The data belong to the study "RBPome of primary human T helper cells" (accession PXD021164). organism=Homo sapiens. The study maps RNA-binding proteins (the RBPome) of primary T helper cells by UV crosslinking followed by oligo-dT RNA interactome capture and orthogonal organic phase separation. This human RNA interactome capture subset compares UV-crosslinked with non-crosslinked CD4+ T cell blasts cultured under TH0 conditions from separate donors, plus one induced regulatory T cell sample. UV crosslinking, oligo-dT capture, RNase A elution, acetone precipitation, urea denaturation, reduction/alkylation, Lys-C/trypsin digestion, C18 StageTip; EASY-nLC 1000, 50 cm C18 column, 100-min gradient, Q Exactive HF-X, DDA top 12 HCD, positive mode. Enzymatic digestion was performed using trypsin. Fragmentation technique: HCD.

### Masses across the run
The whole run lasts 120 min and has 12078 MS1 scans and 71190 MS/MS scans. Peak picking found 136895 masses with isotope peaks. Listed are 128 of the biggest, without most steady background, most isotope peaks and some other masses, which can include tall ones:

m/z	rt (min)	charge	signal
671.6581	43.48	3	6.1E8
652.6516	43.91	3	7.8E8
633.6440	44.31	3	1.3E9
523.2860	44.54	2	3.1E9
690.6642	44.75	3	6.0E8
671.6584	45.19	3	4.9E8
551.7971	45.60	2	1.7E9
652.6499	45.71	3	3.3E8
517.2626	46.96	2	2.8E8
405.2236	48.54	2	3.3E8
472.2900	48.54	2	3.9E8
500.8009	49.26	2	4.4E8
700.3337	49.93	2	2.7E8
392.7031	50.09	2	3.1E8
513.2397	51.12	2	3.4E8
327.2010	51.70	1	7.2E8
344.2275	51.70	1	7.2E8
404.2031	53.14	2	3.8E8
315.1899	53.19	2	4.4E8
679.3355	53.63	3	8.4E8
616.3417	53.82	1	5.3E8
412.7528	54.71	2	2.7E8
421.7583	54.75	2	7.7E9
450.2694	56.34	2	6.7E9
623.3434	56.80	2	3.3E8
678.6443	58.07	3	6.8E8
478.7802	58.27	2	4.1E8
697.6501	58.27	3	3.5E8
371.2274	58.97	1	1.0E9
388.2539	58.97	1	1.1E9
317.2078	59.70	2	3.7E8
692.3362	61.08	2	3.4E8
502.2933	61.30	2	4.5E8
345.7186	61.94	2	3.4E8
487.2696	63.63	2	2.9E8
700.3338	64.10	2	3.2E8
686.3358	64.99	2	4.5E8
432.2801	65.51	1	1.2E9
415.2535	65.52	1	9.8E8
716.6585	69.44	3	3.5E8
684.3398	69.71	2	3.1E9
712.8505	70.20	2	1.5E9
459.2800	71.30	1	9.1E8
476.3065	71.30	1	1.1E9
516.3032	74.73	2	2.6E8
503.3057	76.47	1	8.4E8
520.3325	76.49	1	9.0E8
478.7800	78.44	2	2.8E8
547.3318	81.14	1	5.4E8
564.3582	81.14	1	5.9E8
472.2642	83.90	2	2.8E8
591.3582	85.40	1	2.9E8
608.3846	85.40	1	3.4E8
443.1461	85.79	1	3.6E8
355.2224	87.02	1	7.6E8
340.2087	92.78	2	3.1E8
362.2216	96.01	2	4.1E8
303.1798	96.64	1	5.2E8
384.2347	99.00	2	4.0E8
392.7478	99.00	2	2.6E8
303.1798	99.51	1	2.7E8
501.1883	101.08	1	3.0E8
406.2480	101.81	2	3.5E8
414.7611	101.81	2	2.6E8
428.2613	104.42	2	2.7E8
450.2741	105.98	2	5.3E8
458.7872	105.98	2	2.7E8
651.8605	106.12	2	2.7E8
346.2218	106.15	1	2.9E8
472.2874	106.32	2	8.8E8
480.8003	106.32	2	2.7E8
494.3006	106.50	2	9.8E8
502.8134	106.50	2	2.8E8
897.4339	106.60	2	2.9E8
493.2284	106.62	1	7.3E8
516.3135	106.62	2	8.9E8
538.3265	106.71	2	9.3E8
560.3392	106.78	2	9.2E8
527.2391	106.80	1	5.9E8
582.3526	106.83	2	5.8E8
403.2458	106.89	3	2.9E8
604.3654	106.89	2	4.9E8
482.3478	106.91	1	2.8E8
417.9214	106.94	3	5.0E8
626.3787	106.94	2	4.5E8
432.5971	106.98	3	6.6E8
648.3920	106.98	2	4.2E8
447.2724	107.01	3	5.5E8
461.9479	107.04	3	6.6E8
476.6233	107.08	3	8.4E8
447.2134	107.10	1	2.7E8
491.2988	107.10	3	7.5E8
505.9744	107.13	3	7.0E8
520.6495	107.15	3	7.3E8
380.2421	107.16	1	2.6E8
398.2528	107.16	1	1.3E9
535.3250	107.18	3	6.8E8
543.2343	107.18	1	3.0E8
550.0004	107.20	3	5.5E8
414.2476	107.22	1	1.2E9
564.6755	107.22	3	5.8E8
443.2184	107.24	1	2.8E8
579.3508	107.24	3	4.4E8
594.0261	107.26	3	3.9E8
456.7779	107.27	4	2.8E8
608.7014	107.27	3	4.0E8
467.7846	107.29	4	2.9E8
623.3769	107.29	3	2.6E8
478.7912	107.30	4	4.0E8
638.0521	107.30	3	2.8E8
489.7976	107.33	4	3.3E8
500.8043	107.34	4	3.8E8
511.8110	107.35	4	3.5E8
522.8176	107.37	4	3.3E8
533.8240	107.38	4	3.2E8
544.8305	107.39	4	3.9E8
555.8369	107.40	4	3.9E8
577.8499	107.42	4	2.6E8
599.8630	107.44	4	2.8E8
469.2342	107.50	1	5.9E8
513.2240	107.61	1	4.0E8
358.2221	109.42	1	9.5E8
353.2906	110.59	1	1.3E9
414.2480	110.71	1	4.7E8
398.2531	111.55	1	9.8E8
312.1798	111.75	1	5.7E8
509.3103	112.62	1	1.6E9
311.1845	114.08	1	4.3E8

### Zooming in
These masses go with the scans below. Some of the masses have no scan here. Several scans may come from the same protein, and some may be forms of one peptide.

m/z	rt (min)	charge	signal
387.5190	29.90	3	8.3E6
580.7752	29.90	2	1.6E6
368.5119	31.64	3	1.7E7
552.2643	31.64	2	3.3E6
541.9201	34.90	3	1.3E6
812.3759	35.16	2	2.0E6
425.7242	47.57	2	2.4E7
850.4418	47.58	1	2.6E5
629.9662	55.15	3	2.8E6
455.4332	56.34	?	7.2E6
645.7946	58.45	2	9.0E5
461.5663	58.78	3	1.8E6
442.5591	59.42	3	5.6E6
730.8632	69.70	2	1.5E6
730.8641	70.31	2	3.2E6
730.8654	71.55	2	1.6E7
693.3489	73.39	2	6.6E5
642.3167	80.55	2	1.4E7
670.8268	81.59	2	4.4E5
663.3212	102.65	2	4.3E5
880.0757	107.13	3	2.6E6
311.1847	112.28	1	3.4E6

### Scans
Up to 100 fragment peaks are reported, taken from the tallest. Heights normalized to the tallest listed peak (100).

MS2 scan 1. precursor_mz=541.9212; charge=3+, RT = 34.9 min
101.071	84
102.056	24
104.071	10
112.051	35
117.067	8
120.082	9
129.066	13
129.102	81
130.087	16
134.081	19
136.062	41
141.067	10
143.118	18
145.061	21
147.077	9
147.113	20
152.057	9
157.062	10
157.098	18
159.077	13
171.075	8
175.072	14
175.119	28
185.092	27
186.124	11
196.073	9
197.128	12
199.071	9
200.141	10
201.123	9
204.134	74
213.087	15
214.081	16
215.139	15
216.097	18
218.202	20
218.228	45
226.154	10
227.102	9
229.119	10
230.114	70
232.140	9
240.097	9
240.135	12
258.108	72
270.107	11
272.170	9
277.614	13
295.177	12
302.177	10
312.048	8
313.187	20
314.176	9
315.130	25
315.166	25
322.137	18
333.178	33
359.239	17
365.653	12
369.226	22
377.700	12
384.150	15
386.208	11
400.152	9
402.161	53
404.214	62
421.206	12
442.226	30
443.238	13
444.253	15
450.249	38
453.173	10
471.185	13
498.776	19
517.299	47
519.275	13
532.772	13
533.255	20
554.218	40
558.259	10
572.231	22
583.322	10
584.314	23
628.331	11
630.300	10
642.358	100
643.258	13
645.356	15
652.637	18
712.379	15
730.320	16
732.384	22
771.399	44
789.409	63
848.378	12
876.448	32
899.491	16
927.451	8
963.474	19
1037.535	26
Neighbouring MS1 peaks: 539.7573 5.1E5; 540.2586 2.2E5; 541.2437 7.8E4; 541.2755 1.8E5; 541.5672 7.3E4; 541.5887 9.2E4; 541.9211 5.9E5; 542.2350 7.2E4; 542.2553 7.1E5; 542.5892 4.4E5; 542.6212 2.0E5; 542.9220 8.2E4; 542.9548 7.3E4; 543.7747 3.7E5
Fragment matches: 147.113 is y1 +K, 204.134 is y2 +G, 333.178 is y3 +E, 404.214 is y4 +A, 517.299 is y5 +L, 645.356 is y6 +Q, 732.384 is y7 +S, 789.409 is y8 +G, 876.448 is y9 +S, 963.474 is y10 +S, 129.066 is b1 +[Carbamidomethyl]-A, 258.108 is b2 +E, 315.130 is b3 +G, 402.161 is b4 +S, 129.102 is y1-H2O, 130.087 is y1-NH3, 186.124 is y2-H2O, 315.166 is y3-H2O, 386.208 is y4-H2O, 628.331 is y6-NH3, 314.176 is y6-H2O++, 771.399 is y8-H2O, 240.097 is b2-H2O, 384.150 is b4-H2O, 471.185 is b5-H2O, 572.231 is b6-H2O, 101.071 is a1, 230.114 is a2, 117.067 is internal-GS-CO, 141.067 is internal-AS-H2O, 145.061 is internal-GS, 147.077 is internal-SS-CO, 157.062 is internal-SS-H2O, 159.077 is internal-AS, 175.072 is internal-SS, 216.097 is internal-SQ, 313.187 is internal-QLA, 442.226 is internal-QLAE, 102.056 is imm E
Peptide call: [Carbamidomethyl]-AEGSSTASSGSQLAEGK, probability 0.75; else AE[Carbamidomethyl]GSSTASSGSQLAEGK, probability 0.15

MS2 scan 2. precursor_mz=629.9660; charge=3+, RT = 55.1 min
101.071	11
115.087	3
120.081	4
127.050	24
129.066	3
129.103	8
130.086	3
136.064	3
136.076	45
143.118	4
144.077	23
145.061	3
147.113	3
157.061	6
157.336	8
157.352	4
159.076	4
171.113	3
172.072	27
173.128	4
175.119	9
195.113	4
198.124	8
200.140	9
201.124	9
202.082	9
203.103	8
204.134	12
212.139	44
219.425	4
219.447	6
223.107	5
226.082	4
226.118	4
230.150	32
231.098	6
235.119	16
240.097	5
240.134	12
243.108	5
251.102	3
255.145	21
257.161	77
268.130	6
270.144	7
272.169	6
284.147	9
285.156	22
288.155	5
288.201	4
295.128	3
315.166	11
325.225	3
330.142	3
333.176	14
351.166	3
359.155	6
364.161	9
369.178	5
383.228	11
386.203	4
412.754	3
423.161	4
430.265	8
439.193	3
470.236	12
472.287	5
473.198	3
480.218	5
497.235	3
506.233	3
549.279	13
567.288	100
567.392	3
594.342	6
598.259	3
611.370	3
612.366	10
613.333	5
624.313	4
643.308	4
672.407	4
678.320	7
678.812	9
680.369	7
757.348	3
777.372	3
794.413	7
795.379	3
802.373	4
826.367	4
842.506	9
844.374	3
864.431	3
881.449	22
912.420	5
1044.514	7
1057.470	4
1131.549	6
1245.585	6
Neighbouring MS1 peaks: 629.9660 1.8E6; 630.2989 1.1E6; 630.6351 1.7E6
Fragment matches: 147.113 is y1 +K, 204.134 is y2 +G, 333.176 is y3 +E, 470.236 is y4 +H, 567.288 is y5 +P, 284.147 is y5++, 680.369 is y6 +I, 794.413 is y7 +N, 881.449 is y8 +S, 1044.514 is y9 +Y, 1131.549 is y10 +S, 1245.585 is y11 +N, 802.373 is y14++ +TEQ, 172.072 is b1 +[Carbamidomethyl]-N, 285.156 is b2 +L, 386.203 is b3 +T, 643.308 is b5 +EQ, 757.348 is b6 +N, 844.374 is b7 +S, 129.103 is y1-H2O, 130.086 is y1-NH3, 315.166 is y3-H2O, 549.279 is y5-H2O, 864.431 is y8-NH3, 678.320 is y12-H2O++, 678.812 is y12-NH3++, 268.130 is b2-NH3, 369.178 is b3-NH3, 497.235 is b4-H2O, 826.367 is b7-H2O, 144.077 is a1, 257.161 is a2, 202.082 is internal-NS, 203.103 is internal-TE-CO, 223.107 is internal-SY-CO, 231.098 is internal-TE, 235.119 is internal-PH, 243.108 is internal-QN, 251.102 is internal-SY, 330.142 is internal-QNS, 359.155 is internal-TEQ, 364.161 is internal-PHE, 473.198 is internal-TEQN, 101.071 is imm Q, 136.076 is imm Y
Peptide call: [Carbamidomethyl]-NLTEQNSYSNIPHEGK, probability 0.85; else anything else, probability 0.15

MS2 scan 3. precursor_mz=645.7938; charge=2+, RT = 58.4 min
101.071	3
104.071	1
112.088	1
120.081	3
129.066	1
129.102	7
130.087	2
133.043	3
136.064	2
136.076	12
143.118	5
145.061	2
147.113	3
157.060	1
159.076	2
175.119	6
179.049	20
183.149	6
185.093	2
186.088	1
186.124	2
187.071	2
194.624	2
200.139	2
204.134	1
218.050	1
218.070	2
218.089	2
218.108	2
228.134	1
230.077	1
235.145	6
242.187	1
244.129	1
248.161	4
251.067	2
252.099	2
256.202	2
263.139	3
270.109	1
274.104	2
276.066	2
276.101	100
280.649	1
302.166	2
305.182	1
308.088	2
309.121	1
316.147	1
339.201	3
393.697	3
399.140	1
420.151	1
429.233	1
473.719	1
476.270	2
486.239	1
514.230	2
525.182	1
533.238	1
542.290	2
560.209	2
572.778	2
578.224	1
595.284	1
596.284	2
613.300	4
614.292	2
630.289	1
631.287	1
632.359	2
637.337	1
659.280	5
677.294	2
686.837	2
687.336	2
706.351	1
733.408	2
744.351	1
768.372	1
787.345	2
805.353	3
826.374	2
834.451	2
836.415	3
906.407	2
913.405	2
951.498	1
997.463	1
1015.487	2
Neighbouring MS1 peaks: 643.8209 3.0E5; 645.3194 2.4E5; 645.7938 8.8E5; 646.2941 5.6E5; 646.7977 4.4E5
Fragment matches: 179.049 is y1 +C[Carbamidomethyl], 276.101 is y2 +P, 486.239 is y4 +PI, 614.292 is y5 +Q, 145.061 is b2 +GS, 420.151 is b4 +QM[Oxidation], 578.224 is b6 +GT, 677.294 is b7 +V, 805.353 is b8 +Q, 1015.487 is b10 +PI, 560.209 is b6-H2O, 659.280 is b7-H2O, 787.345 is b8-H2O, 159.076 is internal-GT, 200.139 is internal-VQ-CO, 228.134 is internal-VQ, 339.201 is internal-QPI, 101.071 is imm Q, 133.043 is imm C(cam)
Peptide call: GSQM[Oxidation]GTVQPIPC[Carbamidomethyl], probability 0.99

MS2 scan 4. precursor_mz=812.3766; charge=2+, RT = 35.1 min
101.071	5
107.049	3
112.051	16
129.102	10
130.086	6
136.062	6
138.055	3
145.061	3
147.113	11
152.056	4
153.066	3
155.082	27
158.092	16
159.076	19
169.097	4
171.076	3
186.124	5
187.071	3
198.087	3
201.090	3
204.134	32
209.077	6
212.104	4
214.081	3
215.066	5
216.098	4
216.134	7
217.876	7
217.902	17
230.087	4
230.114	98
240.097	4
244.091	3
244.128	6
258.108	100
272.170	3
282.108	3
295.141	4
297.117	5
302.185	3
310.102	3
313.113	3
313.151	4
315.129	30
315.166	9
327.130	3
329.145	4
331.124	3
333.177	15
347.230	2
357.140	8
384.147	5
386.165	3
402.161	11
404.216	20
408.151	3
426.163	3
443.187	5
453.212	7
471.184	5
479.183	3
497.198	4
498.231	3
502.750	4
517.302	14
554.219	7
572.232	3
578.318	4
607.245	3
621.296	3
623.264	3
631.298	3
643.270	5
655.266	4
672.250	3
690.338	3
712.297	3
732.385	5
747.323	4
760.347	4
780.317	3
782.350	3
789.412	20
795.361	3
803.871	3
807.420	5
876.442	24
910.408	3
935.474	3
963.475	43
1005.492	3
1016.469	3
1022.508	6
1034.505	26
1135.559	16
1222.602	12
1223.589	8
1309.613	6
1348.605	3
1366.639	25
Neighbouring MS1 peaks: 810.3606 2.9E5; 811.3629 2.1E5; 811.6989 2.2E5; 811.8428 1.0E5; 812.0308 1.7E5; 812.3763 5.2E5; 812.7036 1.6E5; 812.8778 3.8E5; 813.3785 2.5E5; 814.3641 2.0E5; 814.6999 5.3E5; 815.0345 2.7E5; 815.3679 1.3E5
Fragment matches: 147.113 is y1 +K, 204.134 is y2 +G, 333.177 is y3 +E, 404.216 is y4 +A, 517.302 is y5 +L, 732.385 is y7 +SQ, 789.412 is y8 +G, 876.442 is y9 +S, 963.475 is y10 +S, 1034.505 is y11 +A, 1135.559 is y12 +T, 1222.602 is y13 +S, 1309.613 is y14 +S, 1366.639 is y15 +G, 258.108 is b2 +AE[Carbamidomethyl], 315.129 is b3 +G, 402.161 is b4 +S, 129.102 is y1-H2O, 130.086 is y1-NH3, 186.124 is y2-H2O, 315.166 is y3-H2O, 240.097 is b2-H2O, 297.117 is b3-H2O, 384.147 is b4-H2O, 471.184 is b5-H2O, 572.232 is b6-H2O, 643.270 is b7-H2O, 230.114 is a2, 803.871 is precursor-NH3++, 145.061 is internal-GS, 159.076 is internal-AS, 187.071 is internal-EG, 198.087 is internal-SQ-H2O, 216.098 is internal-SQ, 244.091 is internal-E[Carbamidomethyl]G, 313.113 is internal-E[Carbamidomethyl]GS-H2O, 331.124 is internal-E[Carbamidomethyl]GS, 101.071 is imm Q
Peptide call: AE[Carbamidomethyl]GSSTASSGSQLAEGK, probability 0.50; else [Carbamidomethyl]-AEGSSTASSGSQLAEGK, probability 0.20; else anything else, probability 0.30

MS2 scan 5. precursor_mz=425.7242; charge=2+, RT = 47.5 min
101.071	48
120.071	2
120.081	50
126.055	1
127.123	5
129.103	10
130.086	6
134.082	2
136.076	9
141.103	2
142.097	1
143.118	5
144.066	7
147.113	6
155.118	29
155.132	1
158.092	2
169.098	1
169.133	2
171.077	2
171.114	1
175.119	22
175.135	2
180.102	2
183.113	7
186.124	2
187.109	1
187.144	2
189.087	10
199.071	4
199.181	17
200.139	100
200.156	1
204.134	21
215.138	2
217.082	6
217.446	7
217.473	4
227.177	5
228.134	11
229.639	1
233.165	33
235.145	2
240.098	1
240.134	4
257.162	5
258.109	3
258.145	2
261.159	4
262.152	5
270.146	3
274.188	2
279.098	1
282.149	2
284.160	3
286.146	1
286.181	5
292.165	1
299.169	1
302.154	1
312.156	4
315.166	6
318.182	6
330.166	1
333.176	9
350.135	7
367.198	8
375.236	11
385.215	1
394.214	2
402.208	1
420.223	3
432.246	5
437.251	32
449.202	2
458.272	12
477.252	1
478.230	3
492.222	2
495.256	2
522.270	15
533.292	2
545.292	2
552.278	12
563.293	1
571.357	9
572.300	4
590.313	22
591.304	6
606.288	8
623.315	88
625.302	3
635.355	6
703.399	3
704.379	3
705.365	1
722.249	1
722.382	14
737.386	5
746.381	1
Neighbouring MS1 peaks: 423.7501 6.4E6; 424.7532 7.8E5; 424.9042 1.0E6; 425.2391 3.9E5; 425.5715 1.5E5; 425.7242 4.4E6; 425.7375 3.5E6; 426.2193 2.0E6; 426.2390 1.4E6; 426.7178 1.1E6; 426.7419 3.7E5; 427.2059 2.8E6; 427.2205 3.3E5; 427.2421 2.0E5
Fragment matches: 175.119 is y1 +R, 274.188 is y2 +V, 437.251 is y3 +Y, 552.278 is y4 +D, 623.315 is y5 +A, 722.382 is y6 +V, 228.134 is b2 +[Carbamidomethyl]-AV, 299.169 is b3 +A, 158.092 is y1-NH3, 257.162 is y2-NH3, 420.223 is y3-NH3, 606.288 is y5-NH3, 704.379 is y6-H2O, 101.071 is a1, 200.139 is a2, 143.118 is internal-VA-CO, 171.114 is internal-VA, 279.098 is internal-DY, 350.135 is internal-ADY, 449.202 is internal-VADY, 136.076 is imm Y
Peptide call: [Carbamidomethyl]-AVADYVR, probability 0.85; else anything else, probability 0.15

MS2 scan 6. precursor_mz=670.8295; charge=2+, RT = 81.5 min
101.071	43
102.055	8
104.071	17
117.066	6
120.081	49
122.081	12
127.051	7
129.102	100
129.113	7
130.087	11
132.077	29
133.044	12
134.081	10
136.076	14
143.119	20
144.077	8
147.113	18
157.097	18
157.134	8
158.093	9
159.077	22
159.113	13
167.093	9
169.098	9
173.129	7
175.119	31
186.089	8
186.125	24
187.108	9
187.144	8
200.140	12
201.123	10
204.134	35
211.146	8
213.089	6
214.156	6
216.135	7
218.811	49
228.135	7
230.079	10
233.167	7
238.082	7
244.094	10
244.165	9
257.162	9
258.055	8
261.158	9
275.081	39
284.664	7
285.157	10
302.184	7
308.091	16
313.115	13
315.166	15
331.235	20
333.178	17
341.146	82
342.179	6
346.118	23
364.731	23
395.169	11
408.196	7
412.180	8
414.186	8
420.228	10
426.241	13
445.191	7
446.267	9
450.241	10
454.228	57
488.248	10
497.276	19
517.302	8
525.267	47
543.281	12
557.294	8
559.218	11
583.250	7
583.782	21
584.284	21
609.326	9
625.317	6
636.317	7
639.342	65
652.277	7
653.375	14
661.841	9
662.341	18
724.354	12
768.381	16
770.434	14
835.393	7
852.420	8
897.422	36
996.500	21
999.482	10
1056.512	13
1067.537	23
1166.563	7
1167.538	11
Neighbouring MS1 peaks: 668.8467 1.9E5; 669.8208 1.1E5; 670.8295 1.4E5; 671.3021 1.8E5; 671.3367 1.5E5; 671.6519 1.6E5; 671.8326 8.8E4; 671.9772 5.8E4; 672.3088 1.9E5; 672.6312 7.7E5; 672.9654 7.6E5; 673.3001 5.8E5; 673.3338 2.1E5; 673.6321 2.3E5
Fragment matches: 147.113 is y1 +K, 333.178 is y2 +E[Carbamidomethyl], 446.267 is y3 +I, 609.326 is y4 +Y, 724.354 is y5 +D, 852.420 is y6 +Q, 999.482 is y7 +F, 1056.512 is y8 +G, 157.097 is b2 +GV, 285.157 is b3 +Q, 342.179 is b4 +G, 130.087 is y1-NH3, 315.166 is y2-H2O, 835.393 is y6-NH3, 1166.563 is y9-H2O, 1167.538 is y9-NH3, 583.782 is y9-H2O++, 129.102 is a2, 257.162 is a3, 101.071 is imm Q, 120.081 is imm F, 136.076 is imm Y, 584.284 is y9-H2O++ iso1
Peptide call: GVQGFQDYIE[Carbamidomethyl]K, probability 0.75; else anything else, probability 0.25

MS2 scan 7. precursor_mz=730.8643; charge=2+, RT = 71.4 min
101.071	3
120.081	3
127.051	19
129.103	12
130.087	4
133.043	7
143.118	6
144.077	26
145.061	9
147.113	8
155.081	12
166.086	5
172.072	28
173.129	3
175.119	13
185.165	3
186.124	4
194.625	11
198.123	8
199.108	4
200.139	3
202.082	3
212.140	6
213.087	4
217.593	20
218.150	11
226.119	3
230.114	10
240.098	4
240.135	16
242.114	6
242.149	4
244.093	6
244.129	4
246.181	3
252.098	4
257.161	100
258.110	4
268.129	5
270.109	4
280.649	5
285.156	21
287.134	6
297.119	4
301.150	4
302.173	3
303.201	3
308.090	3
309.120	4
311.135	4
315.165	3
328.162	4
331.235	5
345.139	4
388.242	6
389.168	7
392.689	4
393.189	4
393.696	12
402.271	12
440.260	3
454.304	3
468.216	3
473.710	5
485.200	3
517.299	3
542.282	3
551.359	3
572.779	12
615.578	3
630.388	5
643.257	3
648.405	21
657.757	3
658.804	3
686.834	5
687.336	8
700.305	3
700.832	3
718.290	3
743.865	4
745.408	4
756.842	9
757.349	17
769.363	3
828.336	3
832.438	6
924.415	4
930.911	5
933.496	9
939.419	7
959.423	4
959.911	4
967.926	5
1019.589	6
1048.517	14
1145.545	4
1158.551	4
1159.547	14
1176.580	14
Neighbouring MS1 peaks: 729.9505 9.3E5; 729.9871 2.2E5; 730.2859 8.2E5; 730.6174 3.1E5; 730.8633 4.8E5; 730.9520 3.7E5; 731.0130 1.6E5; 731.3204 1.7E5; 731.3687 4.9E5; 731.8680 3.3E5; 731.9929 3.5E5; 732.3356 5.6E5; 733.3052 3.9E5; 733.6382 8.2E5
Fragment matches: 147.113 is y1 +K, 218.150 is y2 +A, 331.235 is y3 +I, 402.271 is y4 +A, 517.299 is y5 +D, 630.388 is y6 +L, 745.408 is y7 +D, 832.438 is y8 +S, 933.496 is y9 +T, 1048.517 is y10 +D, 1176.580 is y11 +Q, 172.072 is b1 +[Carbamidomethyl]-N, 285.156 is b2 +I, 129.103 is y1-H2O, 130.087 is y1-NH3, 200.139 is y2-H2O, 1159.547 is y11-NH3, 268.129 is b2-NH3, 144.077 is a1, 257.161 is a2, 345.139 is internal-QDT, 101.071 is imm Q
Peptide call: [Carbamidomethyl]-NIQDTSDLDAIAK, probability 0.85; else anything else, probability 0.15

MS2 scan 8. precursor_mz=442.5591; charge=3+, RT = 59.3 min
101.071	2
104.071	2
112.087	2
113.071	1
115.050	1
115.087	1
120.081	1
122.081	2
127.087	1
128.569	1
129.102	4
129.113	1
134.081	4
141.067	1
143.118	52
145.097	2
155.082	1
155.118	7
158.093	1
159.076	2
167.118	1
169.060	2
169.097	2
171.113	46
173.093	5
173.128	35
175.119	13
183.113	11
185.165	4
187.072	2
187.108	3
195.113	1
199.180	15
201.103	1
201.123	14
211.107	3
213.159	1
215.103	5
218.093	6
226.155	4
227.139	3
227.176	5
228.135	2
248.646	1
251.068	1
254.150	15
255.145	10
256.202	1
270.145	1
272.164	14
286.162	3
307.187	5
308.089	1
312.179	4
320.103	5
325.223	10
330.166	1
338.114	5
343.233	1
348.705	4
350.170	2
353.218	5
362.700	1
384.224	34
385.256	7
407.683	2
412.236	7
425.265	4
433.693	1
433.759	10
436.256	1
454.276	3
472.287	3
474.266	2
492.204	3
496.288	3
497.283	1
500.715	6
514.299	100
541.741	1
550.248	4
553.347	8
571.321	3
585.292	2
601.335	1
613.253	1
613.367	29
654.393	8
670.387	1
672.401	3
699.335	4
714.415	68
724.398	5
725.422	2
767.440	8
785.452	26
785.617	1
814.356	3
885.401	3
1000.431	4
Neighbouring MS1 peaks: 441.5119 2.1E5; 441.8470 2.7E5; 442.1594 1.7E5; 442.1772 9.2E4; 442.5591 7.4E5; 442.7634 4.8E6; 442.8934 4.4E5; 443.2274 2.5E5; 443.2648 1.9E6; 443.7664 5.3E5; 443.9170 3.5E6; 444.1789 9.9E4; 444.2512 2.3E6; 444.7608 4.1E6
Fragment matches: 175.119 is y1 +R, 312.179 is y2 +H, 425.265 is y3 +L, 585.292 is y4 +C[Carbamidomethyl], 699.335 is y5 +N, 350.170 is y5++, 814.356 is y6 +D, 407.683 is y6++, 885.401 is y7 +A, 1000.431 is y8 +D, 500.715 is y8++, 550.248 is y9++ +V, 227.176 is b2 +LL, 158.093 is y1-NH3, 492.204 is y8-NH3++, 541.741 is y9-NH3++, 199.180 is a2, 112.087 is imm R-NH3, 129.113 is imm R
Peptide call: LLVDADNC[Carbamidomethyl]LHR, probability 0.90

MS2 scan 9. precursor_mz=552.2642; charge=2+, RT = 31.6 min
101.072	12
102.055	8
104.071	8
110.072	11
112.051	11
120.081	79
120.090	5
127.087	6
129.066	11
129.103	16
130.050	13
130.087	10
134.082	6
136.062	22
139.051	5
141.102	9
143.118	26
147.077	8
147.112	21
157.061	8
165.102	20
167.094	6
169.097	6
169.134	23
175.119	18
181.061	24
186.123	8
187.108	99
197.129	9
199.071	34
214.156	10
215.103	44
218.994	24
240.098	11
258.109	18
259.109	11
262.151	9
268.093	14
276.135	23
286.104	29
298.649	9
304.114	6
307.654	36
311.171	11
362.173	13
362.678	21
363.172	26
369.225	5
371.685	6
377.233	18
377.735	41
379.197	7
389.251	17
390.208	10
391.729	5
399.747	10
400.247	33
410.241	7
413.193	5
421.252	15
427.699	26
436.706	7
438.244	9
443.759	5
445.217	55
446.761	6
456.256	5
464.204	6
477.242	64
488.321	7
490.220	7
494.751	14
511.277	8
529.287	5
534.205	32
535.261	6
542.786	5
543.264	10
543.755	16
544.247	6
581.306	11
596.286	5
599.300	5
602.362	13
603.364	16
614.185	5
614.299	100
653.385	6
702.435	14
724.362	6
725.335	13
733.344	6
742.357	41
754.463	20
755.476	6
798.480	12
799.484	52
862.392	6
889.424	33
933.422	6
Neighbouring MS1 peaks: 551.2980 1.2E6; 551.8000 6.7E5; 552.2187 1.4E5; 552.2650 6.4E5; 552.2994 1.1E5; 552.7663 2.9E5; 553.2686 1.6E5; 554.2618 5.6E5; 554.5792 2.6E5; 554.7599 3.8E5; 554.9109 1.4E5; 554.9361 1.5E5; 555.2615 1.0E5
Fragment matches: 175.119 is y1 +R, 262.151 is y2 +S, 390.208 is y3 +Q, 477.242 is y4 +S, 614.299 is y5 +H, 307.654 is y5++, 742.357 is y6 +Q, 371.685 is y6++, 889.424 is y7 +F, 445.217 is y7++, 494.751 is y8++ +V, 215.103 is b2 +DV, 362.173 is b3 +F, 596.286 is y5-H2O, 298.649 is y5-H2O++, 725.335 is y6-NH3, 362.678 is y6-H2O++, 363.172 is y6-NH3++, 436.706 is y7-NH3++, 187.108 is a2, 543.264 is precursor-H2O++, 543.755 is precursor-NH3++, 276.135 is internal-FQ, 413.193 is internal-FQH, 101.072 is imm Q, 110.072 is imm H, 120.081 is imm F
Peptide call: DVFQHSQSR, probability 0.99

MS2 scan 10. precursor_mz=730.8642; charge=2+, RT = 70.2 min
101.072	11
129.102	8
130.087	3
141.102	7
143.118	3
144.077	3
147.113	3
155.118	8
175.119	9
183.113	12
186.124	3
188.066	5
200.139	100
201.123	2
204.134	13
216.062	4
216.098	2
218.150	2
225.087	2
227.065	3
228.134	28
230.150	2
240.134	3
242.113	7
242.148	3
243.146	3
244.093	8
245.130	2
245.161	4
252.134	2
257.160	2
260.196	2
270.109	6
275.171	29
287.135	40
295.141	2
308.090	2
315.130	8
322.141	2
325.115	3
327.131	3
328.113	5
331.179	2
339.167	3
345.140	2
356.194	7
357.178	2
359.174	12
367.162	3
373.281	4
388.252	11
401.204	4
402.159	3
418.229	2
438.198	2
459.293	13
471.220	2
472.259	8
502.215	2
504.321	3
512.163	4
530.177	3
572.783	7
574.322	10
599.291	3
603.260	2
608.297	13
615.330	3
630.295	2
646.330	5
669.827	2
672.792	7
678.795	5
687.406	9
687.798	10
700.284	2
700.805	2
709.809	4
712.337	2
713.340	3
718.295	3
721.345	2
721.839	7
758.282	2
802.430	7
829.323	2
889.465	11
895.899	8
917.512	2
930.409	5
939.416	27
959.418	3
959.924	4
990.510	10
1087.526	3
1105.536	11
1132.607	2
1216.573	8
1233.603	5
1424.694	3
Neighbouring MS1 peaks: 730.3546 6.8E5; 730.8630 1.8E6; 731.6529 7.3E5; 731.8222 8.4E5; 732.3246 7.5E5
Fragment matches: none
Peptide call: no peptide assigned

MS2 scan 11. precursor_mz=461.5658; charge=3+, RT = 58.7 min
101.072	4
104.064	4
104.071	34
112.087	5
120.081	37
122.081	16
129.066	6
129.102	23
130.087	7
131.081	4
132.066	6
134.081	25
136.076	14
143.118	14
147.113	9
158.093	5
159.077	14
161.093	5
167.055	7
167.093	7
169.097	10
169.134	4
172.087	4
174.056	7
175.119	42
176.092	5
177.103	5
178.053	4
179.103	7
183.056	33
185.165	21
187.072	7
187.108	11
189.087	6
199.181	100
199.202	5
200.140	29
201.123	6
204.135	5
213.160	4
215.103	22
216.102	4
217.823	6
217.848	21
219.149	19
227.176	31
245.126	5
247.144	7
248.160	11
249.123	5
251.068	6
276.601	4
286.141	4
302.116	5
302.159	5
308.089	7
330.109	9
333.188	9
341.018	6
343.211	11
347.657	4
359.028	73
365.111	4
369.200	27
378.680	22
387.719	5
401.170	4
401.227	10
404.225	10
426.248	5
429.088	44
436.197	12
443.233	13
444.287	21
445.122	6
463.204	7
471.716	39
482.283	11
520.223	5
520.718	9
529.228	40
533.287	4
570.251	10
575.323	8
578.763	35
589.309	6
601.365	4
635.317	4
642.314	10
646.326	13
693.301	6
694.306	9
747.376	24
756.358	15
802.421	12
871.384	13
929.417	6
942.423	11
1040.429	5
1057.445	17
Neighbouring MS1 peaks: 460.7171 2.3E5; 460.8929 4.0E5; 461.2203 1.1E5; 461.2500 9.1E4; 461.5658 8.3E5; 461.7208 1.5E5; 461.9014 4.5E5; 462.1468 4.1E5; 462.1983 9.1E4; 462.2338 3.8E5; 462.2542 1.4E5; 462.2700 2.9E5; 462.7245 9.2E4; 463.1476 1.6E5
Relative to scan 8, the neutral mass is about 57.02 Da heavier. The peaks in common include scan 8's b2 and y1. Moved by the same mass, divided by the ion's charge: that scan's y2 to 369.200, y3 to 482.283, y4 to 642.314, y5 to 756.358, y5++ to 378.680.
Fragment matches: 175.119 is y1 +R, 369.200 is y2 +H[Carbamidomethyl], 482.283 is y3 +L, 642.314 is y4 +C[Carbamidomethyl], 756.358 is y5 +N, 378.680 is y5++, 871.384 is y6 +D, 436.197 is y6++, 942.423 is y7 +A, 471.716 is y7++, 1057.445 is y8 +D, 529.228 is y8++, 578.763 is y9++ +V, 227.176 is b2 +LL, 158.093 is y1-NH3, 463.204 is y7-NH3++, 1040.429 is y8-NH3, 520.223 is y8-H2O++, 520.718 is y8-NH3++, 570.251 is y9-NH3++, 199.181 is a2, 286.141 is internal-VDA, 401.170 is internal-VDAD, 112.087 is imm R-NH3
Peptide call: LLVDADNC[Carbamidomethyl]LH[Carbamidomethyl]R, probability 0.90

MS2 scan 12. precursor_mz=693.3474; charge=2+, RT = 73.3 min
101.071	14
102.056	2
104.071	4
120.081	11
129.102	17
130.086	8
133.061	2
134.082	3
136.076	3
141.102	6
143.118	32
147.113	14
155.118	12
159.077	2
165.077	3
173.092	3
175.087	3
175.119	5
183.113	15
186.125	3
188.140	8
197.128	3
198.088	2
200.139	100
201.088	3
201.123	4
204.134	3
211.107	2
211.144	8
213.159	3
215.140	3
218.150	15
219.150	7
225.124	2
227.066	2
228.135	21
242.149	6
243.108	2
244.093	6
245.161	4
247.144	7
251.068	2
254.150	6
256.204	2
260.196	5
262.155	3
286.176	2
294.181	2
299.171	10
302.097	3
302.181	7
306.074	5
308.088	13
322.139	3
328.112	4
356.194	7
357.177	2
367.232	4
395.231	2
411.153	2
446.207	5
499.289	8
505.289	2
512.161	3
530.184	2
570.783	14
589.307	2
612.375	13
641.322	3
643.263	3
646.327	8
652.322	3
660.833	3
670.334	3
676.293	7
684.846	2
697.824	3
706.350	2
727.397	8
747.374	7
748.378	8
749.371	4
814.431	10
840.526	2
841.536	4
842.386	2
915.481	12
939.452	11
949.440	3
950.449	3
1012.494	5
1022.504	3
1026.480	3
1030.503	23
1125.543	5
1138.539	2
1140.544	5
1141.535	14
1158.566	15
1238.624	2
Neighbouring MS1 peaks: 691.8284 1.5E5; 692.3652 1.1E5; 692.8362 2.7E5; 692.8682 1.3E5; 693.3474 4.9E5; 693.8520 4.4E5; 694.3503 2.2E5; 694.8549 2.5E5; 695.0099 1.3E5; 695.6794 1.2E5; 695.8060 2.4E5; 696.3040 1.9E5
Fragment matches: 147.113 is y1 +K, 218.150 is y2 +A, 499.289 is y5 +D[Dehydrated]AI, 612.375 is y6 +L, 727.397 is y7 +D, 814.431 is y8 +S, 915.481 is y9 +T, 1030.503 is y10 +D, 1158.566 is y11 +Q, 228.135 is b2 +NI, 356.194 is b3 +Q, 129.102 is y1-H2O, 130.086 is y1-NH3, 201.123 is y2-NH3, 1012.494 is y10-H2O, 1141.535 is y11-NH3, 570.783 is y11-H2O++, 211.107 is b2-NH3, 200.139 is a2, 242.149 is internal-IQ, 244.093 is internal-QD, 357.177 is internal-IQD, 395.231 is internal-LD[Dehydrated]AI, 101.071 is imm Q
Peptide call: NIQDTSDLD[Dehydrated]AIAK, probability 0.85; else anything else, probability 0.15

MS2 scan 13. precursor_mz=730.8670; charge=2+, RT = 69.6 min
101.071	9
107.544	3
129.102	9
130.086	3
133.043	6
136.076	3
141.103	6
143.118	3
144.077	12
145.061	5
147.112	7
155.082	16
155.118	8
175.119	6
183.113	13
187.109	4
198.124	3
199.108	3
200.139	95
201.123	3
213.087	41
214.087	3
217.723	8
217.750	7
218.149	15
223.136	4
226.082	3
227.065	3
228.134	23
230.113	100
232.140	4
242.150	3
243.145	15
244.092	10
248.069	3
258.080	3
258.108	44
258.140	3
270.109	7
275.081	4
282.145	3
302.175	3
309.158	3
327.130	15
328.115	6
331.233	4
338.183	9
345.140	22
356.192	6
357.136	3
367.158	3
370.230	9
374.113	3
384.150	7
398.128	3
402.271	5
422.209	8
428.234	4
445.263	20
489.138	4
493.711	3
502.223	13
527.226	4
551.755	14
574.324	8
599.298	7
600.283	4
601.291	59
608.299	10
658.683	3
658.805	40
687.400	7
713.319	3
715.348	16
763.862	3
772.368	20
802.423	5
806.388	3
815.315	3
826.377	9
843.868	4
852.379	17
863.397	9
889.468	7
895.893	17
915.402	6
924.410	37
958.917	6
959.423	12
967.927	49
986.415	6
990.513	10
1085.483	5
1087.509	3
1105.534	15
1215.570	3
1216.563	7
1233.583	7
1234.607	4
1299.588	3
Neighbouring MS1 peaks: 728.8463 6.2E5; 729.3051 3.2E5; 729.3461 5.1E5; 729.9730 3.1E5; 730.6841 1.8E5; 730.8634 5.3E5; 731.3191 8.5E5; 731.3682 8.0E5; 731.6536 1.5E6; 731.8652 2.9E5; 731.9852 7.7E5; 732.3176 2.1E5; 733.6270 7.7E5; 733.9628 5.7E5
Same precursor as scan 7, but 2 min earlier. A modification may sit on another residue here, which would move the fragments between the two sites. Recurring here: scan 7's y1, y2, y3 and y4.
Fragment matches: 147.112 is y1 +K, 218.149 is y2 +A, 331.233 is y3 +I, 402.271 is y4 +A, 574.324 is y5 +D[Carbamidomethyl], 687.400 is y6 +L, 802.423 is y7 +D, 889.468 is y8 +S, 990.513 is y9 +T, 1105.534 is y10 +D, 1233.583 is y11 +Q, 228.134 is b2 +NI, 356.192 is b3 +Q, 129.102 is y1-H2O, 130.086 is y1-NH3, 201.123 is y2-NH3, 1087.509 is y10-H2O, 1215.570 is y11-H2O, 1216.563 is y11-NH3, 608.299 is y11-H2O++, 338.183 is b3-H2O, 200.139 is a2, 327.130 is internal-QDT-H2O, 345.140 is internal-QDT, 101.071 is imm Q
Peptide call: NIQDTSDLD[Carbamidomethyl]AIAK, probability 0.90

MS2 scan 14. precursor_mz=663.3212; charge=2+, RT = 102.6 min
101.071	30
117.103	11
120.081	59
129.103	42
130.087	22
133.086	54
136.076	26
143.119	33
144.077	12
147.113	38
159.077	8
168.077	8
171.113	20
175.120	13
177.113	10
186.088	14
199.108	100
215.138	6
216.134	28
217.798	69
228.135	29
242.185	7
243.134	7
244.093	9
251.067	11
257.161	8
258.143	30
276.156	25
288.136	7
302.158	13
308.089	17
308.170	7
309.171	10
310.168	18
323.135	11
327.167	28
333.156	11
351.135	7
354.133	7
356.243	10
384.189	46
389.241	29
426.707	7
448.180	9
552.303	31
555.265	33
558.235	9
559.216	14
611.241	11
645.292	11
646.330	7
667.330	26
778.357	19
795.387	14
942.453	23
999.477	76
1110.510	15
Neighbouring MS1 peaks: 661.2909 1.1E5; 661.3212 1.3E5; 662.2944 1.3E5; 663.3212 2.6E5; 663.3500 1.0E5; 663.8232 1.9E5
Fragment matches: 147.113 is y1 +K, 276.156 is y2 +E, 389.241 is y3 +I, 552.303 is y4 +Y, 667.330 is y5 +D, 795.387 is y6 +Q, 942.453 is y7 +F, 999.477 is y8 +G, 199.108 is b2 +[Acetyl]-GV, 327.167 is b3 +Q, 384.189 is b4 +G, 129.103 is y1-H2O, 130.087 is y1-NH3, 258.143 is y2-H2O, 778.357 is y6-NH3, 1110.510 is y9-NH3, 555.265 is y9-H2O++, 171.113 is a2, 186.088 is internal-QG, 215.138 is internal-IE-CO, 228.135 is internal-VQ, 243.134 is internal-IE, 244.093 is internal-QD, 333.156 is internal-QGF, 448.180 is internal-GFQD, 101.071 is imm Q, 120.081 is imm F, 136.076 is imm Y
Peptide call: [Acetyl]-GVQGFQDYIEK, probability 0.99

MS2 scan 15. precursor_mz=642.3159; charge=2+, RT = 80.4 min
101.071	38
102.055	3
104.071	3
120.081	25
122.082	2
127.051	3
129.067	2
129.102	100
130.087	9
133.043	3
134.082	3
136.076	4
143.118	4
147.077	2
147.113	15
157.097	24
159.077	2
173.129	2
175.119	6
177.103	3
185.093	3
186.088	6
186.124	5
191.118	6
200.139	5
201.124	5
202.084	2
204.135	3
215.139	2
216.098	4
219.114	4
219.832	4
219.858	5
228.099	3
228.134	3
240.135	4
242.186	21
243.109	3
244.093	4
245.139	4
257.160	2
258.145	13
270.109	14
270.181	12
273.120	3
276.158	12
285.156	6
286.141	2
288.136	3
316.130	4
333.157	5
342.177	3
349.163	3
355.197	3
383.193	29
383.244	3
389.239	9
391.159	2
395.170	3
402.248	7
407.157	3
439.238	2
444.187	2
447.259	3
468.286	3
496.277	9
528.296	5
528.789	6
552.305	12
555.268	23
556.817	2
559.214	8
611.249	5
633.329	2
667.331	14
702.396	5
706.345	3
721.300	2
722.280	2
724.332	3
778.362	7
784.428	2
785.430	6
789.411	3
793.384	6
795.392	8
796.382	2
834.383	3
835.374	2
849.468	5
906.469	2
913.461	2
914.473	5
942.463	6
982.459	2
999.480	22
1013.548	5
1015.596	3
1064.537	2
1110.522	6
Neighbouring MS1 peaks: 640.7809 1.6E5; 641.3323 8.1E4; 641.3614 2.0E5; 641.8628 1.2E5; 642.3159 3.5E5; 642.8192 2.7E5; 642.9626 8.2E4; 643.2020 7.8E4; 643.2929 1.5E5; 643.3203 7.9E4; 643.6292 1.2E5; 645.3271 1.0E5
Compared with scan 14, this peptide measures about 42.01 Da lighter. Shared peaks include scan 14's y1, y2, y3, y4, y5, y6, y7 and y8. Shifted by that mass: that scan's b2 to 157.097, b3 to 285.156, b4 to 342.177.
Fragment matches: 147.113 is y1 +K, 276.158 is y2 +E, 389.239 is y3 +I, 552.305 is y4 +Y, 667.331 is y5 +D, 795.392 is y6 +Q, 942.463 is y7 +F, 999.480 is y8 +G, 157.097 is b2 +GV, 285.156 is b3 +Q, 342.177 is b4 +G, 130.087 is y1-NH3, 258.145 is y2-H2O, 778.362 is y6-NH3, 982.459 is y8-NH3, 1110.522 is y9-NH3, 555.268 is y9-H2O++, 129.102 is a2, 257.160 is a3, 186.088 is internal-QG, 200.139 is internal-VQ-CO, 216.098 is internal-QD-CO, 228.134 is internal-VQ, 244.093 is internal-QD, 333.157 is internal-QGF, 391.159 is internal-FQD, 407.157 is internal-QDY, 101.071 is imm Q, 102.055 is imm E, 120.081 is imm F, 136.076 is imm Y
Peptide call: GVQGFQDYIEK, probability 0.99

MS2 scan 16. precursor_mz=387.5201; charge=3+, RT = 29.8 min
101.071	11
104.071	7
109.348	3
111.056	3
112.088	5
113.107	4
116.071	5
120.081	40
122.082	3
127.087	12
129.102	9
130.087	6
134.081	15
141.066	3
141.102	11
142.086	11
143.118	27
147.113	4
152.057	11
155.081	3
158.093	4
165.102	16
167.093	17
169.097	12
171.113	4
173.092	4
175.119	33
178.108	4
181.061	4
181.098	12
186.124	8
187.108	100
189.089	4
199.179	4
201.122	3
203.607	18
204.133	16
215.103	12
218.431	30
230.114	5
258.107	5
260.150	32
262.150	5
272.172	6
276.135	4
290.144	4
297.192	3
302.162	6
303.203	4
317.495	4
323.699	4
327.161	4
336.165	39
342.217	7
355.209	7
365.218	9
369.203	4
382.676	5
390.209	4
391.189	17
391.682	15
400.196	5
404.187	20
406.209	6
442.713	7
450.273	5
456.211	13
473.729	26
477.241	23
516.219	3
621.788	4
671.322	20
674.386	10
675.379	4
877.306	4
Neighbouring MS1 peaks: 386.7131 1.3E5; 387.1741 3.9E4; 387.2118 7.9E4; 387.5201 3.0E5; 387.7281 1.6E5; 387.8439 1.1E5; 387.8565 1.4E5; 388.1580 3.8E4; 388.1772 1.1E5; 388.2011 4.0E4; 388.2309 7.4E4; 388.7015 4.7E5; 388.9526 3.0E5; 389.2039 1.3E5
Relative to scan 9, the neutral mass is about 57.02 Da heavier. The peaks in common include scan 9's b2, y1, y2, y3 and y4. Shifted by that mass, divided by the ion's charge: scan 9's y5 to 671.322, y5++ to 336.165, y6++ to 400.196, y7++ to 473.729.
Fragment matches: 175.119 is y1 +R, 262.150 is y2 +S, 390.209 is y3 +Q, 477.241 is y4 +S, 671.322 is y5 +H[Carbamidomethyl], 336.165 is y5++, 400.196 is y6++ +Q, 473.729 is y7++ +F, 215.103 is b2 +DV, 158.093 is y1-NH3, 327.161 is y5-H2O++, 391.189 is y6-H2O++, 391.682 is y6-NH3++, 187.108 is a2, 276.135 is internal-FQ, 101.071 is imm Q, 112.088 is imm R-NH3, 120.081 is imm F
Peptide call: DVFQH[Carbamidomethyl]SQSR, probability 0.90

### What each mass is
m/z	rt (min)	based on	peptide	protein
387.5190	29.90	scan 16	DVFQH[Carbamidomethyl]SQSR	FAM120A
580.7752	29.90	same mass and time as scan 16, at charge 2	DVFQH[Carbamidomethyl]SQSR	FAM120A
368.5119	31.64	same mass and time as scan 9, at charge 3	DVFQHSQSR	FAM120A
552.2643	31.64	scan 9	DVFQHSQSR	FAM120A
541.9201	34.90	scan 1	[Carbamidomethyl]-AEGSSTASSGSQLAEGK (site uncertain)	FAM120A
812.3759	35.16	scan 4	AE[Carbamidomethyl]GSSTASSGSQLAEGK (uncertain)	FAM120A, if the peptide is right
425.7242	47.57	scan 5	[Carbamidomethyl]-AVADYVR	FAM120A
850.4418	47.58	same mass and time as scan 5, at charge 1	[Carbamidomethyl]-AVADYVR	FAM120A
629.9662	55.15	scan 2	[Carbamidomethyl]-NLTEQNSYSNIPHEGK	FAM120A (or a close relative)
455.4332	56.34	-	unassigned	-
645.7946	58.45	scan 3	GSQM[Oxidation]GTVQPIPC[Carbamidomethyl]	FAM120A
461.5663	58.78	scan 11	LLVDADNC[Carbamidomethyl]LH[Carbamidomethyl]R	FAM120A
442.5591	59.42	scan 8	LLVDADNC[Carbamidomethyl]LHR	FAM120A
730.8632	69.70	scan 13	NIQDTSDLD[Carbamidomethyl]AIAK	FAM120A
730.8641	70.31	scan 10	unassigned	-
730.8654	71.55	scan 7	[Carbamidomethyl]-NIQDTSDLDAIAK	FAM120A
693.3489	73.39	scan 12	NIQDTSDLD[Dehydrated]AIAK	FAM120A
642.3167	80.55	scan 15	GVQGFQDYIEK	FAM120A
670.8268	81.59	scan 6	GVQGFQDYIE[Carbamidomethyl]K (uncertain)	FAM120A, if the peptide is right
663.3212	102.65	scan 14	[Acetyl]-GVQGFQDYIEK	FAM120A
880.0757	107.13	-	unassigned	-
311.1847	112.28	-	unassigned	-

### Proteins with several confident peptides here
- Scans 1, 2, 3, 5, 7, 8, 9, 11, 12, 13, 14, 15 and 16: 8 peptides of Constitutive coactivator of PPAR-gamma-like protein 1 (FAM120A, Q9NZB2). These scans cover residues 2-12, 46-56, 285-313, 411-426 and 503-531 of its 1118 residues. 1 of the peptides could also come from a close relative. Scans 4 and 6 may belong here too.